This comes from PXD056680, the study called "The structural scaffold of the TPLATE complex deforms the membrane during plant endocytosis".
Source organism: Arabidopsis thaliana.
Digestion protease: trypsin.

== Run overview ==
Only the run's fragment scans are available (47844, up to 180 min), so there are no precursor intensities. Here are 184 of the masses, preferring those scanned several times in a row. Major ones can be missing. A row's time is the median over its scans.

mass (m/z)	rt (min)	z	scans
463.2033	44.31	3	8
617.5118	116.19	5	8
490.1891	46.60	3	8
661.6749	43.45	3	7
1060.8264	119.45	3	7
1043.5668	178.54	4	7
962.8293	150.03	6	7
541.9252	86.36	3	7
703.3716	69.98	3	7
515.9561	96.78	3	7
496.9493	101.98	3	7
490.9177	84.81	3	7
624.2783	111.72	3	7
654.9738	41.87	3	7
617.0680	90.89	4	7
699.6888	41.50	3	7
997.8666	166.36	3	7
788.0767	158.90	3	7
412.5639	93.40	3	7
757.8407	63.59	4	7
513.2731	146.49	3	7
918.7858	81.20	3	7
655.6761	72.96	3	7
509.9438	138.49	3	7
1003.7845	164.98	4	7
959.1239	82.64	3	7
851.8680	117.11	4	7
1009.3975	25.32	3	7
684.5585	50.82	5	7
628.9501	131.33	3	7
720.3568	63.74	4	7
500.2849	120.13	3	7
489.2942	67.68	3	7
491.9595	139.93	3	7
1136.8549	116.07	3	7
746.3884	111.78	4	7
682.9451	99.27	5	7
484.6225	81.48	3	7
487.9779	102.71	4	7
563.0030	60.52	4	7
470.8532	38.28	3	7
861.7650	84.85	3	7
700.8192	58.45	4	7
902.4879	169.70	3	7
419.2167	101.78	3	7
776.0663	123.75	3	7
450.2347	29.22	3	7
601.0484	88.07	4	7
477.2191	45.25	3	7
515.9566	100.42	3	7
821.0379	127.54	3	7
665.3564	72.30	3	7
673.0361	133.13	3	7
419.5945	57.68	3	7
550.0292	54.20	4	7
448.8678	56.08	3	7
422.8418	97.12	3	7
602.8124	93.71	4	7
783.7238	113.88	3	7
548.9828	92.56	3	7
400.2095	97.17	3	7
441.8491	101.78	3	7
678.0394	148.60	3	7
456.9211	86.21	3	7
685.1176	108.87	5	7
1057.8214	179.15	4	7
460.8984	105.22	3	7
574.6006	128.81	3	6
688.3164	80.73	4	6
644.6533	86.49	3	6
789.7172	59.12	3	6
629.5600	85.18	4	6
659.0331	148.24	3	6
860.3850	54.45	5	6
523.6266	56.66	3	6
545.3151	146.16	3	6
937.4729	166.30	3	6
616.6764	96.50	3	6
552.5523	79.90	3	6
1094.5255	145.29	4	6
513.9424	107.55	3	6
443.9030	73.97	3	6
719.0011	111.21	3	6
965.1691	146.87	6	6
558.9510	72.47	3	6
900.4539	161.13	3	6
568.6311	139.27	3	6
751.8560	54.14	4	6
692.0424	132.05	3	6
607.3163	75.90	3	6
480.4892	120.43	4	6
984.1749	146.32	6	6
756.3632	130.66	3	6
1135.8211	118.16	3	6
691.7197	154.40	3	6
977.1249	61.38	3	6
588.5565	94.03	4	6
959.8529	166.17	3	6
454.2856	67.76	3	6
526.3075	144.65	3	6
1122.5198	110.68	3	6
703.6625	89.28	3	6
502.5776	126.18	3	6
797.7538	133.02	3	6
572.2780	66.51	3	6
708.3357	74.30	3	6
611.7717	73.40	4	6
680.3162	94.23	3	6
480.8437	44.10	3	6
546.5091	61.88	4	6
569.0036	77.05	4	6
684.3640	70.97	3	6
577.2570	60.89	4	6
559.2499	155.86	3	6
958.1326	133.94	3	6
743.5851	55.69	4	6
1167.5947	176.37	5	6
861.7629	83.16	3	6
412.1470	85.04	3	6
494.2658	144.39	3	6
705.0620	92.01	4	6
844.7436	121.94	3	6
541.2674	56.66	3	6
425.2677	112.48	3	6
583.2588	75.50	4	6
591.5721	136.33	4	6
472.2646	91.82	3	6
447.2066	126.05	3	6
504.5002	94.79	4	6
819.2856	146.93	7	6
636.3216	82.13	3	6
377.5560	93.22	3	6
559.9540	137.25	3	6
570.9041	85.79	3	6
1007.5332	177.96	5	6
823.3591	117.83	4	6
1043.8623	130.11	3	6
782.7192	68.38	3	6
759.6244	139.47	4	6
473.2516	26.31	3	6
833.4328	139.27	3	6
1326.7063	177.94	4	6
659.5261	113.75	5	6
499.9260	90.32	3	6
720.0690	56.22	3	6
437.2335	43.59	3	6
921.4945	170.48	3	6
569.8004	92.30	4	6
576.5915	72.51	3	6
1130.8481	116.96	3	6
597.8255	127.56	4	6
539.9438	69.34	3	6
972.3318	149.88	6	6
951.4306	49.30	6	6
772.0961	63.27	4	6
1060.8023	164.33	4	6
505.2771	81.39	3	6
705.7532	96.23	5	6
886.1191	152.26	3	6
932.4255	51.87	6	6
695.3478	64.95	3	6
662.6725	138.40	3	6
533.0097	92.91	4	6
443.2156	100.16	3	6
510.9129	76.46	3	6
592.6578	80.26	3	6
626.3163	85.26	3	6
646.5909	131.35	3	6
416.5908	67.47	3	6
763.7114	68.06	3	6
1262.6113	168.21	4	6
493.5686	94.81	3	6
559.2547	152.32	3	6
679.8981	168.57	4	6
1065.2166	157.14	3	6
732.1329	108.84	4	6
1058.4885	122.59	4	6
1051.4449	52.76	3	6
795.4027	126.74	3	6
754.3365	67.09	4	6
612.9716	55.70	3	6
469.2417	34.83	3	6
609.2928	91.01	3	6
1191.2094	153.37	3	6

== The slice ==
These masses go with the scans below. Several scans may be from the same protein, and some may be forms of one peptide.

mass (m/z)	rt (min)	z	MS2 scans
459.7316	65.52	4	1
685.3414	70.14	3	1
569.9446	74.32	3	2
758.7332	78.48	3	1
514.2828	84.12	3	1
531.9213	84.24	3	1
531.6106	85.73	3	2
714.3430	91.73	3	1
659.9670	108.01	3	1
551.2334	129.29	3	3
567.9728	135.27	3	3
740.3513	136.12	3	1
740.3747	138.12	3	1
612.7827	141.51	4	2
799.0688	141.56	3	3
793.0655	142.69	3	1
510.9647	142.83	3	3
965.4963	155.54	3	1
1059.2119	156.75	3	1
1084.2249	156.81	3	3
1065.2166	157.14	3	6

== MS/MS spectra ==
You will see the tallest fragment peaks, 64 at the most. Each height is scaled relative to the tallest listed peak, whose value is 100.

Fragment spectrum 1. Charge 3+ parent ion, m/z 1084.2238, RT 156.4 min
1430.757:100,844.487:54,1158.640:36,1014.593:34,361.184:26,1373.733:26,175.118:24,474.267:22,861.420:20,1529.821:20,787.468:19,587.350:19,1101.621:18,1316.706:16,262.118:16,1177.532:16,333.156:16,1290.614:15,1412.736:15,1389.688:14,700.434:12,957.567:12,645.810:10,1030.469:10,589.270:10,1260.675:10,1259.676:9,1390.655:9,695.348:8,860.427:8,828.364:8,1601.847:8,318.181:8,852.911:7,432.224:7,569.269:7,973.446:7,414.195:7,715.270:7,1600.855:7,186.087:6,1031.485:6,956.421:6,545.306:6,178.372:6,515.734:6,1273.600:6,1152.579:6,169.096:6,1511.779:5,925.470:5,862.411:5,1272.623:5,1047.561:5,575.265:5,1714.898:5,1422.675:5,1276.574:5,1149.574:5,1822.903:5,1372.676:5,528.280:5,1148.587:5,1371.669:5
Peptide matches:
* LADNC[Carbamidomethyl]TGLQGFLVFNAVGGGTGSGLGSLLLE[Carbamidomethyl]R - probable
Protein: Tubulin alpha-2 chain (TUBA2, B9DGT7) (or a close relative)
What each peak is:
  175.118 y1
  186.087 QG internal
  262.118 FN internal
  318.181 GFL internal
  333.156 QGF internal
  361.184 y2
  414.195 b4
  432.224 VFNA internal
  474.267 y3
  587.350 y4
  700.434 y5
  715.270 b7-NH3
  787.468 y6
  828.364 b8-NH3
  844.487 y7
  956.421 b9-NH3
  957.567 y8
  973.446 b9
  1014.593 y9
  1030.469 b10
  1101.621 y10
  1158.640 y11
  1177.532 b11
  1259.676 y12
  1260.675 y12 isotope
  1272.623 b12-H2O
  1273.600 b12-NH3
  1290.614 b12
  1316.706 y13
  1371.669 b13-H2O
  1372.676 b13-NH3
  1373.733 y14
  1389.688 b13
  1412.736 y15-H2O
  1430.757 y15
  1529.821 y16
  1600.855 y17
  1601.847 y17 isotope
  1714.898 y18

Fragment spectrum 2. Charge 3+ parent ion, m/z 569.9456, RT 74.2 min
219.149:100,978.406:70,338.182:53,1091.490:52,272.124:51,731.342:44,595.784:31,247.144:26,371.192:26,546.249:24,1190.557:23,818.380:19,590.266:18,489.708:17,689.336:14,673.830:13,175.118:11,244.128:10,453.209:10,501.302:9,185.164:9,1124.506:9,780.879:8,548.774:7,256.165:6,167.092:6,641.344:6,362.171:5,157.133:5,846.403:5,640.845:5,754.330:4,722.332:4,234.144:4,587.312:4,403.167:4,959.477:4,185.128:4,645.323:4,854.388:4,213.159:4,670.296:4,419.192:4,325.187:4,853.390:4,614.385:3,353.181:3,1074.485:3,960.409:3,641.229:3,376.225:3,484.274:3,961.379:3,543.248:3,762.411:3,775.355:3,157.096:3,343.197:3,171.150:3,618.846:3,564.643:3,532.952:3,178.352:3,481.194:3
Peptide matches:
* FVDGVVIC[Carbamidomethyl]EVHDYR - secure
Protein: Protein PHYTOCHROME-DEPENDENT LATE-FLOWERING (PHL, F4IDB2)
What each peak is:
  157.096 GV internal
  175.118 y1
  185.164 VI-CO internal
  213.159 VI internal
  219.149 a2
  247.144 b2
  256.165 GVV internal
  272.124 VDG internal
  338.182 y2
  362.171 b3
  371.192 VDGV internal
  403.167 IC[Carbamidomethyl]E internal
  419.192 b4
  453.209 y3
  481.194 y7-NH3^2
  489.708 y7^2
  546.249 y8^2
  590.266 y4
  595.784 y9^2
  645.323 y10^2
  673.830 y11^2
  689.336 y5
  722.332 y12-H2O^2
  731.342 y12^2
  780.879 y13^2
  818.380 y6
  961.379 y7-NH3
  978.406 y7
  1091.490 y8
  1190.557 y9

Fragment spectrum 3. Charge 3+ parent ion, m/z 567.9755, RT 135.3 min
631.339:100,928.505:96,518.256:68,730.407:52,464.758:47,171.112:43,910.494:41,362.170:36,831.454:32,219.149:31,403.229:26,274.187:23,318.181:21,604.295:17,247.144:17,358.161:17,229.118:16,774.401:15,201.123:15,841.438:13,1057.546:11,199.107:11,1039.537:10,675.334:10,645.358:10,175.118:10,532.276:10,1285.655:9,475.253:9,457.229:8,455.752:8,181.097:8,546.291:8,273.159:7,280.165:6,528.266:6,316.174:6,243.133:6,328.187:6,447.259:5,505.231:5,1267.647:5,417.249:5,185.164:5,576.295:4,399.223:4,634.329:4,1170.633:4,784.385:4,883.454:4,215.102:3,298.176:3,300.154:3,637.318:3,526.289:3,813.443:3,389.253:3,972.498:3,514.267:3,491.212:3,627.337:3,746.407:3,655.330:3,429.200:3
Peptide matches:
* AVFVDLEPTVIDEVR - secure
Protein: Tubulin alpha-2 chain (TUBA2, B9DGT7) (or a close relative)
What each peak is:
  171.112 b2
  175.118 y1
  181.097 PT-H2O internal
  199.107 PT internal
  201.123 TV internal
  215.102 VD internal
  219.149 VF-CO internal
  229.118 DL internal
  243.133 LE internal
  247.144 VF internal
  274.187 y2
  280.165 PTV-H2O internal
  298.176 PTV internal
  316.174 y5^2
  318.181 b3
  328.187 VDL internal
  358.161 DLE internal
  362.170 FVD internal
  389.253 a4
  403.229 y3
  417.249 b4
  455.752 y8-H2O^2
  457.229 VDLE internal
  464.758 y8^2
  475.253 FVDL internal
  514.267 b5-H2O
  518.256 y4
  526.289 PTVID internal
  532.276 b5
  631.339 y5
  634.329 y11-H2O^2
  645.358 b6
  655.330 PTVIDE internal
  730.407 y6
  746.407 a7
  774.401 b7
  813.443 y7-H2O
  831.454 y7
  910.494 y8-H2O
  928.505 y8
  972.498 b9
  1039.537 y9-H2O
  1057.546 y9
  1170.633 y10
  1267.647 y11-H2O
  1285.655 y11

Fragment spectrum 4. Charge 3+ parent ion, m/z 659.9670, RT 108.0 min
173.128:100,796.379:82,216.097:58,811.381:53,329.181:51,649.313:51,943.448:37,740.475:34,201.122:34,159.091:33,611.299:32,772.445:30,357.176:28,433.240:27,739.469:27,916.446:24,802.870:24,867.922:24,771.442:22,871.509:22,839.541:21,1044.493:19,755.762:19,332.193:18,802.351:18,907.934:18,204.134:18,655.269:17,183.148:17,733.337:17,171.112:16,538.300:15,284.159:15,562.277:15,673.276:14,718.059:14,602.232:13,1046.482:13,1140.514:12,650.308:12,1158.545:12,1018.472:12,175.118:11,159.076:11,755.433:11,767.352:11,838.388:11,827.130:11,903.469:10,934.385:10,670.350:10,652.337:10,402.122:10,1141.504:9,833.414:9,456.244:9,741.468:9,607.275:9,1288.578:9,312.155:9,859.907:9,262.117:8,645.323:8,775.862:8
Peptide matches:
* TVGGGDDAFNTFFSETGAGK - secure
Protein: Tubulin alpha-2 chain (TUBA2, B9DGT7) (or a close relative)
What each peak is:
  173.128 a2
  201.122 b2
  204.134 y2
  332.193 y4
  433.240 y5
  562.277 y6
  602.232 b7
  649.313 y7
  655.269 b8-H2O
  673.276 b8
  796.379 y8
  934.385 b10
  943.448 y9
  1044.493 y10
  1140.514 y11-H2O
  1141.504 y11-NH3
  1158.545 y11
  1288.578 y12-NH3

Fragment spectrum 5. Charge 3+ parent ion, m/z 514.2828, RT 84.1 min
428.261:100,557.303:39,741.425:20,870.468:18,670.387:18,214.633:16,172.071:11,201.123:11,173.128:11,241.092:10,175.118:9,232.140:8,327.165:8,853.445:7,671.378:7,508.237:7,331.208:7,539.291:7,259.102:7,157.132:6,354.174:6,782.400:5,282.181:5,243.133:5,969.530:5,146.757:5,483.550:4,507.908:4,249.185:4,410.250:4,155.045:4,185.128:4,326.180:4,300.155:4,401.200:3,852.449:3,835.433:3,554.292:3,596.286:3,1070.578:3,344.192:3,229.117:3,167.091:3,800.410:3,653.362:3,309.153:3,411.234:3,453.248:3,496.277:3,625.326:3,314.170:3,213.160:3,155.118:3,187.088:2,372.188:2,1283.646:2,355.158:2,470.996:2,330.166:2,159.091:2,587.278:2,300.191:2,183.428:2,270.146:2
Peptide matches:
* GNSIVTVEALEPVGR - secure
Protein: Probable small nuclear ribonucleoprotein G (At2g23930, O82221)
What each peak is:
  155.045 b2-NH3
  157.132 AL-CO internal
  172.071 b2
  173.128 SI-CO internal
  175.118 y1
  185.128 AL internal
  201.123 SI internal
  213.160 IV internal
  214.633 y4^2
  229.117 VE internal
  232.140 y2
  241.092 b3-H2O
  243.133 LE internal
  259.102 b3
  270.146 y5-H2O^2
  282.181 SIV-H2O internal
  300.155 VEA internal
  300.191 SIV internal
  314.170 EAL internal
  330.166 TVE internal
  331.208 y3
  344.192 a4
  354.174 b4-H2O
  355.158 b4-NH3
  372.188 b4
  401.200 TVEA internal
  410.250 y4-H2O
  411.234 y4-NH3
  428.261 y4
  453.248 b5-H2O
  539.291 y5-H2O
  554.292 b6-H2O
  557.303 y5
  653.362 b7-H2O
  670.387 y6
  671.378 b7
  741.425 y7
  782.400 b8-H2O
  800.410 b8
  852.449 y8-H2O
  853.445 b9-H2O
  870.468 y8
  969.530 y9
  1070.578 y10

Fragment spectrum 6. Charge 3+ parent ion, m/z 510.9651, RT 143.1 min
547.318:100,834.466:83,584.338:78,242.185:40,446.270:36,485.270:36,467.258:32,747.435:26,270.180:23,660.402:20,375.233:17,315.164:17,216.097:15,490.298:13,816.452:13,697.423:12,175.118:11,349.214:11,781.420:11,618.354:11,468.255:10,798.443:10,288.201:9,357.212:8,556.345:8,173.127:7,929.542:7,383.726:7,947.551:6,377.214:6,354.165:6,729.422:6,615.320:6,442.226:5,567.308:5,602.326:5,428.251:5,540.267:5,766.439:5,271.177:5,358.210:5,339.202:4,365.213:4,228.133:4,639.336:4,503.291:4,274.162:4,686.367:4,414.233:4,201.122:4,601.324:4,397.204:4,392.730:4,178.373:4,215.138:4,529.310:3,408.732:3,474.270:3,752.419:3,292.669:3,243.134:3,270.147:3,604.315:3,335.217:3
Peptide matches:
* [Carbamidomethyl]-LVSQVISSLTASLR - favoured
Protein: Tubulin alpha-2 chain (TUBA2, B9DGT7) (or a close relative), if the peptide is right
What each peak is:
  173.127 IS-CO internal
  175.118 y1
  201.122 IS internal
  215.138 LT internal
  216.097 SQ internal
  228.133 QV internal
  242.185 a2
  270.180 b2
  271.177 y2-NH3
  274.162 y5^2
  288.201 y2
  315.164 VSQ internal
  339.202 b3-H2O
  357.212 b3
  358.210 y3-NH3
  365.213 y7-H2O^2
  375.233 y3
  408.732 y8-H2O^2
  414.233 VSQV internal
  428.251 SQVI internal
  446.270 y4
  467.258 b4-H2O
  485.270 b4
  529.310 y5-H2O
  547.318 y5
  556.345 a5
  567.308 b5-NH3
  584.338 b5
  660.402 y6
  697.423 b6
  729.422 y7-H2O
  747.435 y7
  766.439 b7-H2O
  816.452 y8-H2O
  834.466 y8
  929.542 y9-H2O
  947.551 y9

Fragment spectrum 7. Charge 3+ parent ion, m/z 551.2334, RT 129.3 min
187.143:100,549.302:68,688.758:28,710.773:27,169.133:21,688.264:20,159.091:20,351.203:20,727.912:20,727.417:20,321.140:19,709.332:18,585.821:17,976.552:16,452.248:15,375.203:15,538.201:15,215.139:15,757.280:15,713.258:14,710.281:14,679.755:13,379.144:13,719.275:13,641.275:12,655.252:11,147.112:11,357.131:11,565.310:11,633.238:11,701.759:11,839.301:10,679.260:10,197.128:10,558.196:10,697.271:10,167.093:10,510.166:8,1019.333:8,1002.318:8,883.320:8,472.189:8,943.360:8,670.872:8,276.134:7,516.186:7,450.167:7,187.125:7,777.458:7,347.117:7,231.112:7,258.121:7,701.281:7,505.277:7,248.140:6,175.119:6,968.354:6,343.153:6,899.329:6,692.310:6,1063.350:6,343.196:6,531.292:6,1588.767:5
Peptide matches:
* TIQFVDWC[Carbamidomethyl]PTGFK with an iron(III) ion in place of three protons (+52.911 Da); the site is not settled - probable
Protein: Tubulin alpha-2 chain (TUBA2, B9DGT7) (or a close relative)
What each peak is:
  147.112 y1
  159.091 imm W
  187.143 a2
  197.128 b2-H2O
  215.139 b2
  248.140 QF-CO internal
  276.134 QF internal
  343.196 b3
  347.117 WC[Carbamidomethyl] internal
  351.203 y3
  375.203 QFV internal
  452.248 y4
  531.292 y5-H2O
  549.302 y5
  655.252 y10^2
  692.310 y6-NH3
  709.332 y6
  710.281 y11-H2O^2
  710.773 y11-NH3^2
  719.275 y11^2
  757.280 b6
  943.360 b7
  1063.350 y8

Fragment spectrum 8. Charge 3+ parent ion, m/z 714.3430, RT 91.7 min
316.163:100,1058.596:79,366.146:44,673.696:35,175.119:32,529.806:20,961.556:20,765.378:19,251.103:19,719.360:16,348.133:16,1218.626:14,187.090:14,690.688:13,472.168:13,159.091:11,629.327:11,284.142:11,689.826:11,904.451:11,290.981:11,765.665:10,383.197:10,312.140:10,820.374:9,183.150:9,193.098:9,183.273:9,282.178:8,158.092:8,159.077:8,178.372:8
Peptide matches: not identified

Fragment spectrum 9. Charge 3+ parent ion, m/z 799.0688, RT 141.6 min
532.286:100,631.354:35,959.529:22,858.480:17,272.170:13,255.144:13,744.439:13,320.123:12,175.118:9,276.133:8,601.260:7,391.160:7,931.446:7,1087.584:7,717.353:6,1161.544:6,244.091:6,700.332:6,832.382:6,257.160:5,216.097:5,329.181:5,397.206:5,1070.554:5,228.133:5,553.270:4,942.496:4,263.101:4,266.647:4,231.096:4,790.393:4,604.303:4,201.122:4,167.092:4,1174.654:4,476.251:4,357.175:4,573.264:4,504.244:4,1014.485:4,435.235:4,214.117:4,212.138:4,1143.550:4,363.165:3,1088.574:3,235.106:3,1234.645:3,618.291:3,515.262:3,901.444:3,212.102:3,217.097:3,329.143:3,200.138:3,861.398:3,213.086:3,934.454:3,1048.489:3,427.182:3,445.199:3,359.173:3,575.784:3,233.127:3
Peptide matches:
* FDGALNVDVTEFQTNLVPYPR - secure
Protein: Tubulin alpha-2 chain (TUBA2, B9DGT7) (or a close relative)
What each peak is:
  175.118 y1
  200.138 LN-CO internal
  201.122 VT internal
  213.086 TE-H2O internal
  214.117 NV internal
  216.097 TN internal
  228.133 LN internal
  231.096 TE internal
  235.106 a2
  244.091 DGA internal
  255.144 y2-NH3
  263.101 b2
  266.647 y4^2
  272.170 y2
  276.133 FQ internal
  320.123 b3
  329.143 NVD internal
  329.181 TNL internal
  357.175 DGAL internal
  363.165 a4
  391.160 b4
  435.235 y3
  476.251 a5
  504.244 b5
  515.262 y4-NH3
  532.286 y4
  601.260 b6-NH3
  618.291 b6
  631.354 y5
  700.332 b7-NH3
  717.353 b7
  744.439 y6
  832.382 b8
  858.480 y7
  931.446 b9
  942.496 y8-NH3
  959.529 y8
  1014.485 b10-H2O
  1070.554 y9-NH3
  1087.584 y9
  1161.544 b11
  1234.645 y10

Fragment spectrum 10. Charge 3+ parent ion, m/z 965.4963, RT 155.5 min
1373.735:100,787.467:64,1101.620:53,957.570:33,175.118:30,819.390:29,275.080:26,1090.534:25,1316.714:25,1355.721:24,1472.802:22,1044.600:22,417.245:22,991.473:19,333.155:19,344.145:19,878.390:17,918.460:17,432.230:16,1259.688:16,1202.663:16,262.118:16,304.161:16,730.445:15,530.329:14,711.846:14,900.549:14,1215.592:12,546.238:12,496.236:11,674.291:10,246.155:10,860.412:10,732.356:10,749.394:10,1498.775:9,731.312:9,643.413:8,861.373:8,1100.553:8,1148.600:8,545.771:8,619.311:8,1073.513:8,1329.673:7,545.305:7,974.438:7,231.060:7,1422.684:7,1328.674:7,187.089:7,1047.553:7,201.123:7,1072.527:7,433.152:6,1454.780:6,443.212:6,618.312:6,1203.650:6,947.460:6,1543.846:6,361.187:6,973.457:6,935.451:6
Peptide matches:
* NC[Carbamidomethyl]TGLQGFLVFNAVGGGTGSGLGSLLLER - secure
Protein: Tubulin alpha-2 chain (TUBA2, B9DGT7) (or a close relative)
What each peak is:
  175.118 y1
  201.123 SL internal
  262.118 FN internal
  275.080 b2
  304.161 y2
  333.155 QGF internal
  361.187 VFN internal
  417.245 y3
  433.152 b4
  530.329 y4
  546.238 b5
  643.413 y5
  674.291 b6
  730.445 y6
  731.312 b7
  787.467 y7
  878.390 b8
  900.549 y8
  957.570 y9
  973.457 b9-H2O
  974.438 b9-NH3
  991.473 b9
  1044.600 y10
  1072.527 b10-H2O
  1073.513 b10-NH3
  1090.534 b10
  1101.620 y11
  1202.663 y12
  1259.688 y13
  1316.714 y14
  1355.721 y15-H2O
  1373.735 y15
  1422.684 b13
  1454.780 y16-H2O
  1472.802 y16
  1543.846 y17

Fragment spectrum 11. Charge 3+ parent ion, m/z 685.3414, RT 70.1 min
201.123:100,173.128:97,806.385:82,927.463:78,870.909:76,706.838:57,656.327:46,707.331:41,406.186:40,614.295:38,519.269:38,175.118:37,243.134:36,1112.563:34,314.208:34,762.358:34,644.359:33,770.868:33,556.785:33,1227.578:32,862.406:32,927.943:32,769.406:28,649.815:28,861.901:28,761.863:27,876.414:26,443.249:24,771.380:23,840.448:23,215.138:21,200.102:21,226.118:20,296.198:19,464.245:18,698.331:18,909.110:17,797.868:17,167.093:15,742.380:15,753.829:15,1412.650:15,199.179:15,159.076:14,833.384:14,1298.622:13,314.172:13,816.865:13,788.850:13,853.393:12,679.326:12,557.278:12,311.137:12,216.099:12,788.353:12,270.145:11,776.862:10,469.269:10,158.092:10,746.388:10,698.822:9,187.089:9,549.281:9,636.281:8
Peptide matches:
* SLLEAQNADGQSALHLAC[Carbamidomethyl]R - secure
Protein: E3 ubiquitin-protein ligase KEG (KEG, Q9FY48)
What each peak is:
  158.092 y1-NH3
  159.076 SA internal
  173.128 a2
  175.118 y1
  200.102 AQ internal
  201.123 b2
  215.138 LE-CO internal
  216.099 QS internal
  243.134 LE internal
  296.198 b3-H2O
  314.172 LEA internal
  314.208 b3
  406.186 y3
  443.249 b4
  464.245 y8^2
  519.269 y4
  556.785 y10^2
  614.295 y11^2
  649.815 y12^2
  656.327 y5
  698.331 y13-NH3^2
  706.838 y13^2
  761.863 y14-H2O^2
  762.358 y14-NH3^2
  769.406 y6
  770.868 y14^2
  797.868 y15-NH3^2
  806.385 y15^2
  840.448 y7
  861.901 y16-H2O^2
  862.406 y16-H2O^2 isotope
  870.909 y16^2
  1112.563 y10
  1227.578 y11
  1298.622 y12
  1412.650 y13

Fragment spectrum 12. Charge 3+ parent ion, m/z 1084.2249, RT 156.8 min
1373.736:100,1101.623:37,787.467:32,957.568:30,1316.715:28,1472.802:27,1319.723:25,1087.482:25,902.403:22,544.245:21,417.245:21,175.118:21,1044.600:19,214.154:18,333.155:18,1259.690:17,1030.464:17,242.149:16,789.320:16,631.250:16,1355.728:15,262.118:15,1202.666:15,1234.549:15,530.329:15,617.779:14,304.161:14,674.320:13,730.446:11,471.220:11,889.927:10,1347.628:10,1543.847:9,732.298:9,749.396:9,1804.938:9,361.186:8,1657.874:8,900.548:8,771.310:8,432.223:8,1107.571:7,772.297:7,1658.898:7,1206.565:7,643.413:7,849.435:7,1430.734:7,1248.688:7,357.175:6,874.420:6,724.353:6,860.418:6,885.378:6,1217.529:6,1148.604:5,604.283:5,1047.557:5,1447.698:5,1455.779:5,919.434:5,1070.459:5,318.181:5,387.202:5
Relative to scan 10, the neutral mass is about 356.19 Da heavier. Recurring here: that scan's y10, y11, y12, y13, y14, y15, y16 and y17. Moved by the same mass: scan 10's b4 to 789.320 (b7 here), b6 to 1030.464 (b9 here), b7 to 1087.482 (b10 here), b8 to 1234.549 (b11 here).
Peptide matches:
* [Carbamidomethyl]-LADNC[Carbamidomethyl]TGLQGFLVFNAVGGGTGSGLGSLLLER - uncertain
Protein: Tubulin alpha-2 chain (TUBA2, B9DGT7) (or a close relative), if the peptide is right
What each peak is:
  175.118 y1
  214.154 a2
  242.149 b2
  262.118 FN internal
  304.161 y2
  318.181 GFL internal
  333.155 QGF internal
  357.175 b3
  361.186 VFN internal
  417.245 y3
  432.223 VFNA internal
  471.220 b4
  530.329 y4
  631.250 b5
  643.413 y5
  730.446 y6
  732.298 b6
  771.310 b7-H2O
  772.297 b7-NH3
  787.467 y7
  789.320 b7
  885.378 b8-NH3
  900.548 y8
  902.403 b8
  957.568 y9
  1030.464 b9
  1044.600 y10
  1070.459 b10-NH3
  1087.482 b10
  1101.623 y11
  1202.666 y12
  1217.529 b11-NH3
  1234.549 b11
  1259.690 y13
  1316.715 y14
  1347.628 b12
  1355.728 y15-H2O
  1373.736 y15
  1455.779 y16-NH3
  1472.802 y16
  1543.847 y17
  1657.874 y18
  1804.938 y19

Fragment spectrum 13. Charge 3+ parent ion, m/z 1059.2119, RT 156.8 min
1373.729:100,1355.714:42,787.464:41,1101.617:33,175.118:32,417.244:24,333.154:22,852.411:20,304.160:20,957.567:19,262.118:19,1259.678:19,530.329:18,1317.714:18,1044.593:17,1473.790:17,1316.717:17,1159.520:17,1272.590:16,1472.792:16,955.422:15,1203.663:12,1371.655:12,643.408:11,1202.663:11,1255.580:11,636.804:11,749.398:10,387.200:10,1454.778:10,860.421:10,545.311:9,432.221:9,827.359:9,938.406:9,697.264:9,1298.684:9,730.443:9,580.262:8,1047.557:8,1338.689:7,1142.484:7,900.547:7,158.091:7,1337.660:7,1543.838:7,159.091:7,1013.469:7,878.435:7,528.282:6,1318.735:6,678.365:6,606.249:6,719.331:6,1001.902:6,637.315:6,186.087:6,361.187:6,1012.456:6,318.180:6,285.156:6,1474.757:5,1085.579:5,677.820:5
Against scan 10, this peptide measures about 281.15 Da heavier. Shared peaks include scan 10's y10, y11, y12, y13, y14, y15, y16 and y17. Moved by the same mass: scan 10's b6 to 955.422 (b9 here), b7 to 1012.456 (b10 here), b8 to 1159.520 (b11 here), b10 to 1371.655 (b13 here).
Peptide matches:
* LAD[Dehydrated]NC[Carbamidomethyl]TGLQGFLVFNAVGGGTGSGLGSLLLER - uncertain
* LADNC[Carbamidomethyl]T[Dehydrated]GLQGFLVFNAVGGGTGSGLGSLLLER - outside chance
Too few site-determining ions to place the modification firmly.
Protein: Tubulin alpha-2 chain (TUBA2, B9DGT7) (or a close relative)
What each peak is under the best match:
  158.091 y1-NH3
  175.118 y1
  186.087 QG internal
  262.118 FN internal
  285.156 NAV internal
  304.160 y2
  318.180 GFL internal
  333.154 QGF internal
  361.187 VFN internal
  417.244 y3
  432.221 VFNA internal
  530.329 y4
  643.408 y5
  678.365 y15-H2O^2
  697.264 b7-NH3
  730.443 y6
  787.464 y7
  827.359 b8
  900.547 y8
  938.406 b9-NH3
  955.422 b9
  957.567 y9
  1012.456 b10
  1044.593 y10
  1101.617 y11
  1142.484 b11-NH3
  1159.520 b11
  1202.663 y12
  1203.663 y12 isotope
  1255.580 b12-NH3
  1259.678 y13
  1272.590 b12
  1298.684 y14-H2O
  1316.717 y14
  1317.714 y14 isotope
  1355.714 y15-H2O
  1371.655 b13
  1373.729 y15
  1454.778 y16-H2O
  1472.792 y16
  1473.790 y16 isotope
  1543.838 y17

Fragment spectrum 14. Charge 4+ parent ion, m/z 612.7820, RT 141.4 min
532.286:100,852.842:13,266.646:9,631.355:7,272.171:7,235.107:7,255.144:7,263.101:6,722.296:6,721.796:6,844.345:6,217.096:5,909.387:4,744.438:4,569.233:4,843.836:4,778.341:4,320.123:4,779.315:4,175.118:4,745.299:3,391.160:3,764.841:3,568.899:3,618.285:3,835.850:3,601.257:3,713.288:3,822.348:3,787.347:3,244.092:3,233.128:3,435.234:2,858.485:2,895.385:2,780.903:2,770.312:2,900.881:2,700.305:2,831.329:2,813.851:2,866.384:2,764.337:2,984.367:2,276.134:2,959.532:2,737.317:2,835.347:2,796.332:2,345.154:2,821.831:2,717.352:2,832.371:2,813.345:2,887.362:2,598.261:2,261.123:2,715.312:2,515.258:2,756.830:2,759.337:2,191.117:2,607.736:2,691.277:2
Against scan 9, the neutral mass is about 52.91 Da heavier. Recurring here: that scan's y2, y3, y4, y4^2, y5, y6, y7 and y8.
Peptide matches:
* FDGALNVDVTEFQTNLVPYPR, carrying an iron(III) ion in place of three protons (+52.911 Da) at an undetermined site - probable
Protein: Tubulin alpha-2 chain (TUBA2, B9DGT7) (or a close relative)
What each peak is:
  175.118 y1
  233.128 PY-CO internal
  235.107 a2
  244.092 DGA internal
  255.144 y2-NH3
  261.123 PY internal
  263.101 b2
  266.646 y4^2
  272.171 y2
  276.134 FQ internal
  320.123 b3
  391.160 b4
  435.234 y3
  515.258 y4-NH3
  532.286 y4
  601.257 b6-NH3
  618.285 b6
  631.355 y5
  717.352 b7
  744.438 y6
  759.337 y12^2
  858.485 y7
  866.384 y14^2
  959.532 y8

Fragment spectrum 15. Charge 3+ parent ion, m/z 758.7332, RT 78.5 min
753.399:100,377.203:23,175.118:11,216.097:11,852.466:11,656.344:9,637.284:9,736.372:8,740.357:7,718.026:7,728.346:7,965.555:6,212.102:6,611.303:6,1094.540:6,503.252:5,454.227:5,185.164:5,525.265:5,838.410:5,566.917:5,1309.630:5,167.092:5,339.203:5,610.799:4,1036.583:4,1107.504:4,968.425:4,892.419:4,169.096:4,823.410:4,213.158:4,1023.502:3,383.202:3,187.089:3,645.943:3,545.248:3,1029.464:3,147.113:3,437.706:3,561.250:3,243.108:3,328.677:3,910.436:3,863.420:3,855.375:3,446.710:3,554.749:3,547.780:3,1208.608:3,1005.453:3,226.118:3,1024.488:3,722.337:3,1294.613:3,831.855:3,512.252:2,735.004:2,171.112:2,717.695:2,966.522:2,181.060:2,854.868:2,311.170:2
Peptide matches:
* SQPLQDAPNSSLALVPPQQQR - probable
Protein: Protein PHYTOCHROME-DEPENDENT LATE-FLOWERING (PHL, F4IDB2)
What each peak is:
  169.096 AP internal
  175.118 y1
  185.164 LV-CO internal
  212.102 PN internal
  213.158 LV internal
  216.097 b2
  226.118 QP internal
  328.677 y5^2
  339.203 QPL internal
  377.203 y6^2
  454.227 PLQD internal
  525.265 PLQDA internal
  656.344 y5
  736.372 y6-NH3
  740.357 b7
  753.399 y6
  852.466 y7
  965.555 y8
  1036.583 y9
  1107.504 b11-H2O
  1309.630 b13

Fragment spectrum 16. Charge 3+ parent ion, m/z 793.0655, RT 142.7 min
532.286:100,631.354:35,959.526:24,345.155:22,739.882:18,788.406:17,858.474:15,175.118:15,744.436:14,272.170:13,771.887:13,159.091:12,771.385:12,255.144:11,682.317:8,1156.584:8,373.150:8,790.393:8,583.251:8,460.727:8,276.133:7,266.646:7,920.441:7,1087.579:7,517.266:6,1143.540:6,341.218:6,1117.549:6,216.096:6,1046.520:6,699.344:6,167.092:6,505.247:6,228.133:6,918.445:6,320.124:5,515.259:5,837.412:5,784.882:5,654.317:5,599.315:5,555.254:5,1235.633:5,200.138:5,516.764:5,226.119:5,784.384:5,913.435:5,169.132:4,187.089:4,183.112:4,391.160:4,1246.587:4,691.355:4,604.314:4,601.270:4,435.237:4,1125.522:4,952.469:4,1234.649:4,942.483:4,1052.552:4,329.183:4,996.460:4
Peptide matches:
* FD[Dehydrated]GALNVDVTEFQTNLVPYPR - outside chance
* FDGALNVD[Dehydrated]VTEFQTNLVPYPR - outside chance
Too few site-determining ions to place the modification firmly.
Protein: Tubulin alpha-2 chain (TUBA2, B9DGT7) (or a close relative), if the peptide is right
What each peak is under the best match:
  175.118 y1
  200.138 LN-CO internal
  216.096 TN internal
  228.133 LN internal
  255.144 y2-NH3
  266.646 y4^2
  272.170 y2
  276.133 FQ internal
  329.183 TNL internal
  345.155 a4
  373.150 b4
  435.237 y3
  515.259 y4-NH3
  532.286 y4
  583.251 b6-NH3
  631.354 y5
  682.317 b7-NH3
  699.344 b7
  744.436 y6
  858.474 y7
  913.435 b9
  959.526 y8
  996.460 b10-H2O
  1087.579 y9
  1125.522 b11-H2O
  1143.540 b11
  1234.649 y10

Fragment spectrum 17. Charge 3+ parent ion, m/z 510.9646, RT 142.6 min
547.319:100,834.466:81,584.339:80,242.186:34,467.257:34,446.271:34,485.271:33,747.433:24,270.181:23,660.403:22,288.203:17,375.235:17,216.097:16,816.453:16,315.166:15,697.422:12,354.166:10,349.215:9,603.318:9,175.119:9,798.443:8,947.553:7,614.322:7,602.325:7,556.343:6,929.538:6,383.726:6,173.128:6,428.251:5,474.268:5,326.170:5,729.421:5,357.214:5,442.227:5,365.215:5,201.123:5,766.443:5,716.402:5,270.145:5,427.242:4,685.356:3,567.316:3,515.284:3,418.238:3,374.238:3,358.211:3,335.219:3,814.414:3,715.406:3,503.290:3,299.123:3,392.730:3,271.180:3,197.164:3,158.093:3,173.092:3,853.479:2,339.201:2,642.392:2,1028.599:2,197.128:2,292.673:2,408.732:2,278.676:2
Peptide matches:
* [Carbamidomethyl]-LVSQVISSLTASLR - favoured
Protein: Tubulin alpha-2 chain (TUBA2, B9DGT7) (or a close relative), if the peptide is right
What each peak is:
  158.093 y1-NH3
  173.092 TA internal
  173.128 IS-CO internal
  175.119 y1
  201.123 IS internal
  216.097 SQ internal
  242.186 a2
  270.181 b2
  271.180 y2-NH3
  288.203 y2
  315.166 VSQ internal
  339.201 b3-H2O
  357.214 b3
  358.211 y3-NH3
  365.215 y7-H2O^2
  375.235 y3
  408.732 y8-H2O^2
  428.251 SQVI internal
  446.271 y4
  467.257 b4-H2O
  485.271 b4
  547.319 y5
  556.343 a5
  567.316 b5-NH3
  584.339 b5
  642.392 y6-H2O
  660.403 y6
  697.422 b6
  729.421 y7-H2O
  747.433 y7
  766.443 b7-H2O
  816.453 y8-H2O
  834.466 y8
  853.479 b8-H2O
  929.538 y9-H2O
  947.553 y9
  1028.599 y10-H2O

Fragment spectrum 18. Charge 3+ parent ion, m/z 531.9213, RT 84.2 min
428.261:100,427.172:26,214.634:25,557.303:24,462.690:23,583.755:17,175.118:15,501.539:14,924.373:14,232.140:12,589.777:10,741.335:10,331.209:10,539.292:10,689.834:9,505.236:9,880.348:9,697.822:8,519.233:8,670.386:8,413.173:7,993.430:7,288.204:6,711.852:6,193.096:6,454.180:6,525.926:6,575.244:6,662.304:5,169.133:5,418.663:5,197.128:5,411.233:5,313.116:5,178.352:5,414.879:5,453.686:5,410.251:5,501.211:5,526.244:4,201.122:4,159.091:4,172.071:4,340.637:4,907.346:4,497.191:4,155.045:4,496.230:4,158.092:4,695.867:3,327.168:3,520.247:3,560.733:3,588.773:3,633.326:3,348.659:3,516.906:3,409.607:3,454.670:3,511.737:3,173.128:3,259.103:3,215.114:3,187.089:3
Compared with scan 5, this peptide measures about 52.92 Da heavier. The peaks in common include that scan's b3, y1, y2, y3, y4, y4^2, y5 and y6.
Peptide matches:
* GNSIVTVEALEPVGR with an iron(III) ion in place of three protons (+52.911 Da) (unlocalised) - probable
Protein: Probable small nuclear ribonucleoprotein G (At2g23930, O82221)
What each peak is:
  155.045 b2-NH3
  158.092 y1-NH3
  169.133 PV-CO internal
  172.071 b2
  173.128 SI-CO internal
  175.118 y1
  197.128 PV internal
  201.122 SI internal
  214.634 y4^2
  215.114 y2-NH3
  232.140 y2
  259.103 b3
  331.209 y3
  410.251 y4-H2O
  411.233 y4-NH3
  428.261 y4
  526.244 precursor-NH3^3
  539.292 y5-H2O
  557.303 y5
  670.386 y6

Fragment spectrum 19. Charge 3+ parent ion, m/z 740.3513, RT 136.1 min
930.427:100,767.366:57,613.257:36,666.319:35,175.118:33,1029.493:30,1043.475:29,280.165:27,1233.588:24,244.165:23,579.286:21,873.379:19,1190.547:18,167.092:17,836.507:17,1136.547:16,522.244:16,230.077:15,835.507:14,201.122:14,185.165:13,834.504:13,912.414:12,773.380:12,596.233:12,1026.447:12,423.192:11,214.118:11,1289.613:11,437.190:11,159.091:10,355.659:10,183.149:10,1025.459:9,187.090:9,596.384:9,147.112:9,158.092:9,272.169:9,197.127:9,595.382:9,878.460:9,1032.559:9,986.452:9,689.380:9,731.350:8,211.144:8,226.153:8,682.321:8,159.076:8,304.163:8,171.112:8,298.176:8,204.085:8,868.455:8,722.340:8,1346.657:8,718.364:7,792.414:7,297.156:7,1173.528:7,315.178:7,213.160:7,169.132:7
Peptide matches:
* PGTENNPYLGFVYTSFQER - secure
Protein: Stearoyl-[acyl-carrier-protein] 9-desaturase 6, chloroplastic (S-ACP-DES6, Q84VY3)
What each peak is:
  158.092 y1-NH3
  159.076 GT internal
  171.112 LG internal
  175.118 y1
  304.163 y2
  579.286 y4
  596.233 b6-NH3
  613.257 b6
  666.319 y5
  767.366 y6
  873.379 b8
  912.414 y7-H2O
  930.427 y7
  986.452 b9
  1025.459 b10-H2O
  1026.447 b10-NH3
  1029.493 y8
  1043.475 b10
  1173.528 b11-NH3
  1190.547 b11
  1233.588 y10
  1289.613 b12
  1346.657 y11

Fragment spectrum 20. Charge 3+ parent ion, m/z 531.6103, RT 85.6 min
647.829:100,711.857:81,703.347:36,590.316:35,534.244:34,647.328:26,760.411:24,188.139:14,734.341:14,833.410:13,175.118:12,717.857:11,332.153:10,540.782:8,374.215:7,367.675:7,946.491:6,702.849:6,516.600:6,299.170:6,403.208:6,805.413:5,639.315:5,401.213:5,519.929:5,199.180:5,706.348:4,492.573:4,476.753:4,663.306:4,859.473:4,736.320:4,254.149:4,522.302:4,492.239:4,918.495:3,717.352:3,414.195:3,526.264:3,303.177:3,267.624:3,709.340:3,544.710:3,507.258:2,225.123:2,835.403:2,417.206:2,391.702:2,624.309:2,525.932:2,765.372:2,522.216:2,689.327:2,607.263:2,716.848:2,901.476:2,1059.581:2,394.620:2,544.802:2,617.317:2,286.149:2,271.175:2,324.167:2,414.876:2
Peptide matches: unassigned

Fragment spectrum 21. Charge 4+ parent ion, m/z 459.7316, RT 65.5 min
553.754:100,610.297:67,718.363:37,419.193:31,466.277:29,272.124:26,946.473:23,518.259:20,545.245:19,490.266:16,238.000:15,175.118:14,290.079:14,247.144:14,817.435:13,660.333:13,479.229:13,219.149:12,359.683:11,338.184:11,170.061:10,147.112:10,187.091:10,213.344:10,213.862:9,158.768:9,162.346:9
Compared with scan 2, this peptide measures about 128.08 Da heavier. Recurring here: that scan's b2 and b4. Moved by the same mass, divided by the ion's charge: scan 2's y4 to 718.363 (y5 here), y5 to 817.435 (y6 here), y6 to 946.473 (y7 here), y7^2 to 553.754 (y8^2 here), y8^2 to 610.297 (y9^2 here).
Peptide matches:
* FVDGVVIC[Carbamidomethyl]EVHDYRK - secure
Protein: Protein PHYTOCHROME-DEPENDENT LATE-FLOWERING (PHL, F4IDB2)
What each peak is:
  147.112 y1
  219.149 a2
  247.144 b2
  272.124 VDG internal
  290.079 C[Carbamidomethyl]E internal
  359.683 y5^2
  419.193 b4
  466.277 y3
  490.266 a5
  518.259 b5
  545.245 y8-NH3^2
  553.754 y8^2
  610.297 y9^2
  718.363 y5
  817.435 y6
  946.473 y7

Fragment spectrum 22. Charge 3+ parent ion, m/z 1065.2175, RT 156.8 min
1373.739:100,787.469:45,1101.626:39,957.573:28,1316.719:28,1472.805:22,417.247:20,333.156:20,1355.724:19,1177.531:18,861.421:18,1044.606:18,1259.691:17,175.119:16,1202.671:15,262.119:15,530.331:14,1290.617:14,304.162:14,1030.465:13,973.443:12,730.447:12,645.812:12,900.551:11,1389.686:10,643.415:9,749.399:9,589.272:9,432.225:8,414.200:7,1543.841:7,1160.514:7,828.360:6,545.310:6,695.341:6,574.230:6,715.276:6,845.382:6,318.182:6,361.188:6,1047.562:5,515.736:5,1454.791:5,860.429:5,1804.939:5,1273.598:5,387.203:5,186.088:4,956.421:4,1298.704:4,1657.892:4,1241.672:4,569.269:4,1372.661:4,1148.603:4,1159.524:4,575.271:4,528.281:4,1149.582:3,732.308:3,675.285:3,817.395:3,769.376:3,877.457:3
Against scan 1, this peptide measures about 57.02 Da lighter. The peaks in common include that scan's b4, b9, b10, b11, b12, b13 and y1. Shifted by that mass: scan 1's y2 to 304.162, y3 to 417.247, y4 to 530.331, y5 to 643.415, y6 to 730.447.
Peptide matches:
* LADNC[Carbamidomethyl]TGLQGFLVFNAVGGGTGSGLGSLLLER - secure
Protein: Tubulin alpha-2 chain (TUBA2, B9DGT7) (or a close relative)
What each peak is:
  175.119 y1
  186.088 QG internal
  262.119 FN internal
  304.162 y2
  318.182 GFL internal
  333.156 QGF internal
  361.188 VFN internal
  414.200 b4
  417.247 y3
  432.225 VFNA internal
  530.331 y4
  574.230 b5
  643.415 y5
  715.276 b7-NH3
  730.447 y6
  787.469 y7
  828.360 b8-NH3
  845.382 b8
  900.551 y8
  956.421 b9-NH3
  957.573 y9
  973.443 b9
  1030.465 b10
  1044.606 y10
  1101.626 y11
  1159.524 b11-H2O
  1160.514 b11-NH3
  1177.531 b11
  1202.671 y12
  1259.691 y13
  1273.598 b12-NH3
  1290.617 b12
  1298.704 y14-H2O
  1316.719 y14
  1355.724 y15-H2O
  1372.661 b13-NH3
  1373.739 y15
  1389.686 b13
  1454.791 y16-H2O
  1472.805 y16
  1543.841 y17
  1657.892 y18

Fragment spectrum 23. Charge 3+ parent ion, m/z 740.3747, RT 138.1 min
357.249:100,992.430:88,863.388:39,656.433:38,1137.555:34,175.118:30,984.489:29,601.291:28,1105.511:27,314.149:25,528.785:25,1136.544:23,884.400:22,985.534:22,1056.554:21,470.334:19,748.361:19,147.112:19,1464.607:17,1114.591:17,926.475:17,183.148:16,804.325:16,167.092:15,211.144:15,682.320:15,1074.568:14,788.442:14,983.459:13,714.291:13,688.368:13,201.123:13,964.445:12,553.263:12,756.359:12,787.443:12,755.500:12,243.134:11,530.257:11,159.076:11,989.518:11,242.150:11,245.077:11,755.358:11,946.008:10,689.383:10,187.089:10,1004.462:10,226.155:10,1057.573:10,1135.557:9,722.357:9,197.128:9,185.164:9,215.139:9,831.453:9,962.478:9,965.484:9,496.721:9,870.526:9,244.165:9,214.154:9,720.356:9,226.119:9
Peptide matches:
* SDRLEFDELEDDVSVIPLK - secure
Protein: hypothetical protein (At4g29790, A0A178V846)
What each peak is:
  147.112 y1
  357.249 y3
  470.334 y4
  496.721 b8^2
  553.263 b9^2
  601.291 b5
  656.433 y6
  748.361 b6
  755.500 y7
  863.388 b7
  870.526 y8
  992.430 b8
  1105.511 b9
  1114.591 y10
  1464.607 b12

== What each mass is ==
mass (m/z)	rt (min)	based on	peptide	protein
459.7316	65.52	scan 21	FVDGVVIC[Carbamidomethyl]EVHDYRK	PHL
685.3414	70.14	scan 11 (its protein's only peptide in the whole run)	SLLEAQNADGQSALHLAC[Carbamidomethyl]R	KEG (rests on one peptide)
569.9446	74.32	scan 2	FVDGVVIC[Carbamidomethyl]EVHDYR	PHL
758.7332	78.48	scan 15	SQPLQDAPNSSLALVPPQQQR	PHL
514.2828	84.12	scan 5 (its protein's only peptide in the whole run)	GNSIVTVEALEPVGR	At2g23930 (rests on one peptide)
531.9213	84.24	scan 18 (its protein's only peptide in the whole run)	GNSIVTVEALEPVGR, carrying an iron(III) ion in place of three protons (+52.911 Da) at an undetermined site	At2g23930 (rests on one peptide)
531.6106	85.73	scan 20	unlabelled	-
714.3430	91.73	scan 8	unlabelled	-
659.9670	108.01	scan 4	TVGGGDDAFNTFFSETGAGK	TUBA2 (or a close relative)
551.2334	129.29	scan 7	TIQFVDWC[Carbamidomethyl]PTGFK and an iron(III) ion in place of three protons (+52.911 Da), position not fixed by the fragments	TUBA2 (or a close relative)
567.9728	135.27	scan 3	AVFVDLEPTVIDEVR	TUBA2 (or a close relative)
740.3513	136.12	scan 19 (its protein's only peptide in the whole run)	PGTENNPYLGFVYTSFQER	S-ACP-DES6 (rests on one peptide)
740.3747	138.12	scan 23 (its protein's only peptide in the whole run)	SDRLEFDELEDDVSVIPLK	hypothetical protein (A0A178V846) (rests on one peptide)
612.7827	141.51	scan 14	FDGALNVDVTEFQTNLVPYPR with an iron(III) ion in place of three protons (+52.911 Da); the site is not settled	TUBA2 (or a close relative)
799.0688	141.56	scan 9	FDGALNVDVTEFQTNLVPYPR	TUBA2 (or a close relative)
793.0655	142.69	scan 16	FD[Dehydrated]GALNVDVTEFQTNLVPYPR (only a guess)	TUBA2 (or a close relative), if the peptide is right
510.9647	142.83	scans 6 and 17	[Carbamidomethyl]-LVSQVISSLTASLR (uncertain)	TUBA2 (or a close relative), if the peptide is right
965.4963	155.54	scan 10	NC[Carbamidomethyl]TGLQGFLVFNAVGGGTGSGLGSLLLER	TUBA2 (or a close relative)
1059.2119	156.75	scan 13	LAD[Dehydrated]NC[Carbamidomethyl]TGLQGFLVFNAVGGGTGSGLGSLLLER (site uncertain)	TUBA2 (or a close relative)
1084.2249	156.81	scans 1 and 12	LADNC[Carbamidomethyl]TGLQGFLVFNAVGGGTGSGLGSLLLE[Carbamidomethyl]R	TUBA2 (or a close relative)
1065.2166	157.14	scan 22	LADNC[Carbamidomethyl]TGLQGFLVFNAVGGGTGSGLGSLLLER	TUBA2 (or a close relative)

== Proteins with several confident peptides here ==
- Scans 1, 3, 4, 7, 9, 10, 13, 14 and 22: 6 peptides of Tubulin alpha-2 chain (TUBA2, B9DGT7). These scans cover residues 41-60, 65-79, 125-156, 244-264 and 340-352 of its 450 residues. Each could also come from a close relative. Scans 6, 12, 16 and 17 may belong here too.
- Scans 2, 15 and 21: 3 peptides of Protein PHYTOCHROME-DEPENDENT LATE-FLOWERING (PHL, F4IDB2). These scans cover residues 128-142 and 289-309 of its 1325 residues.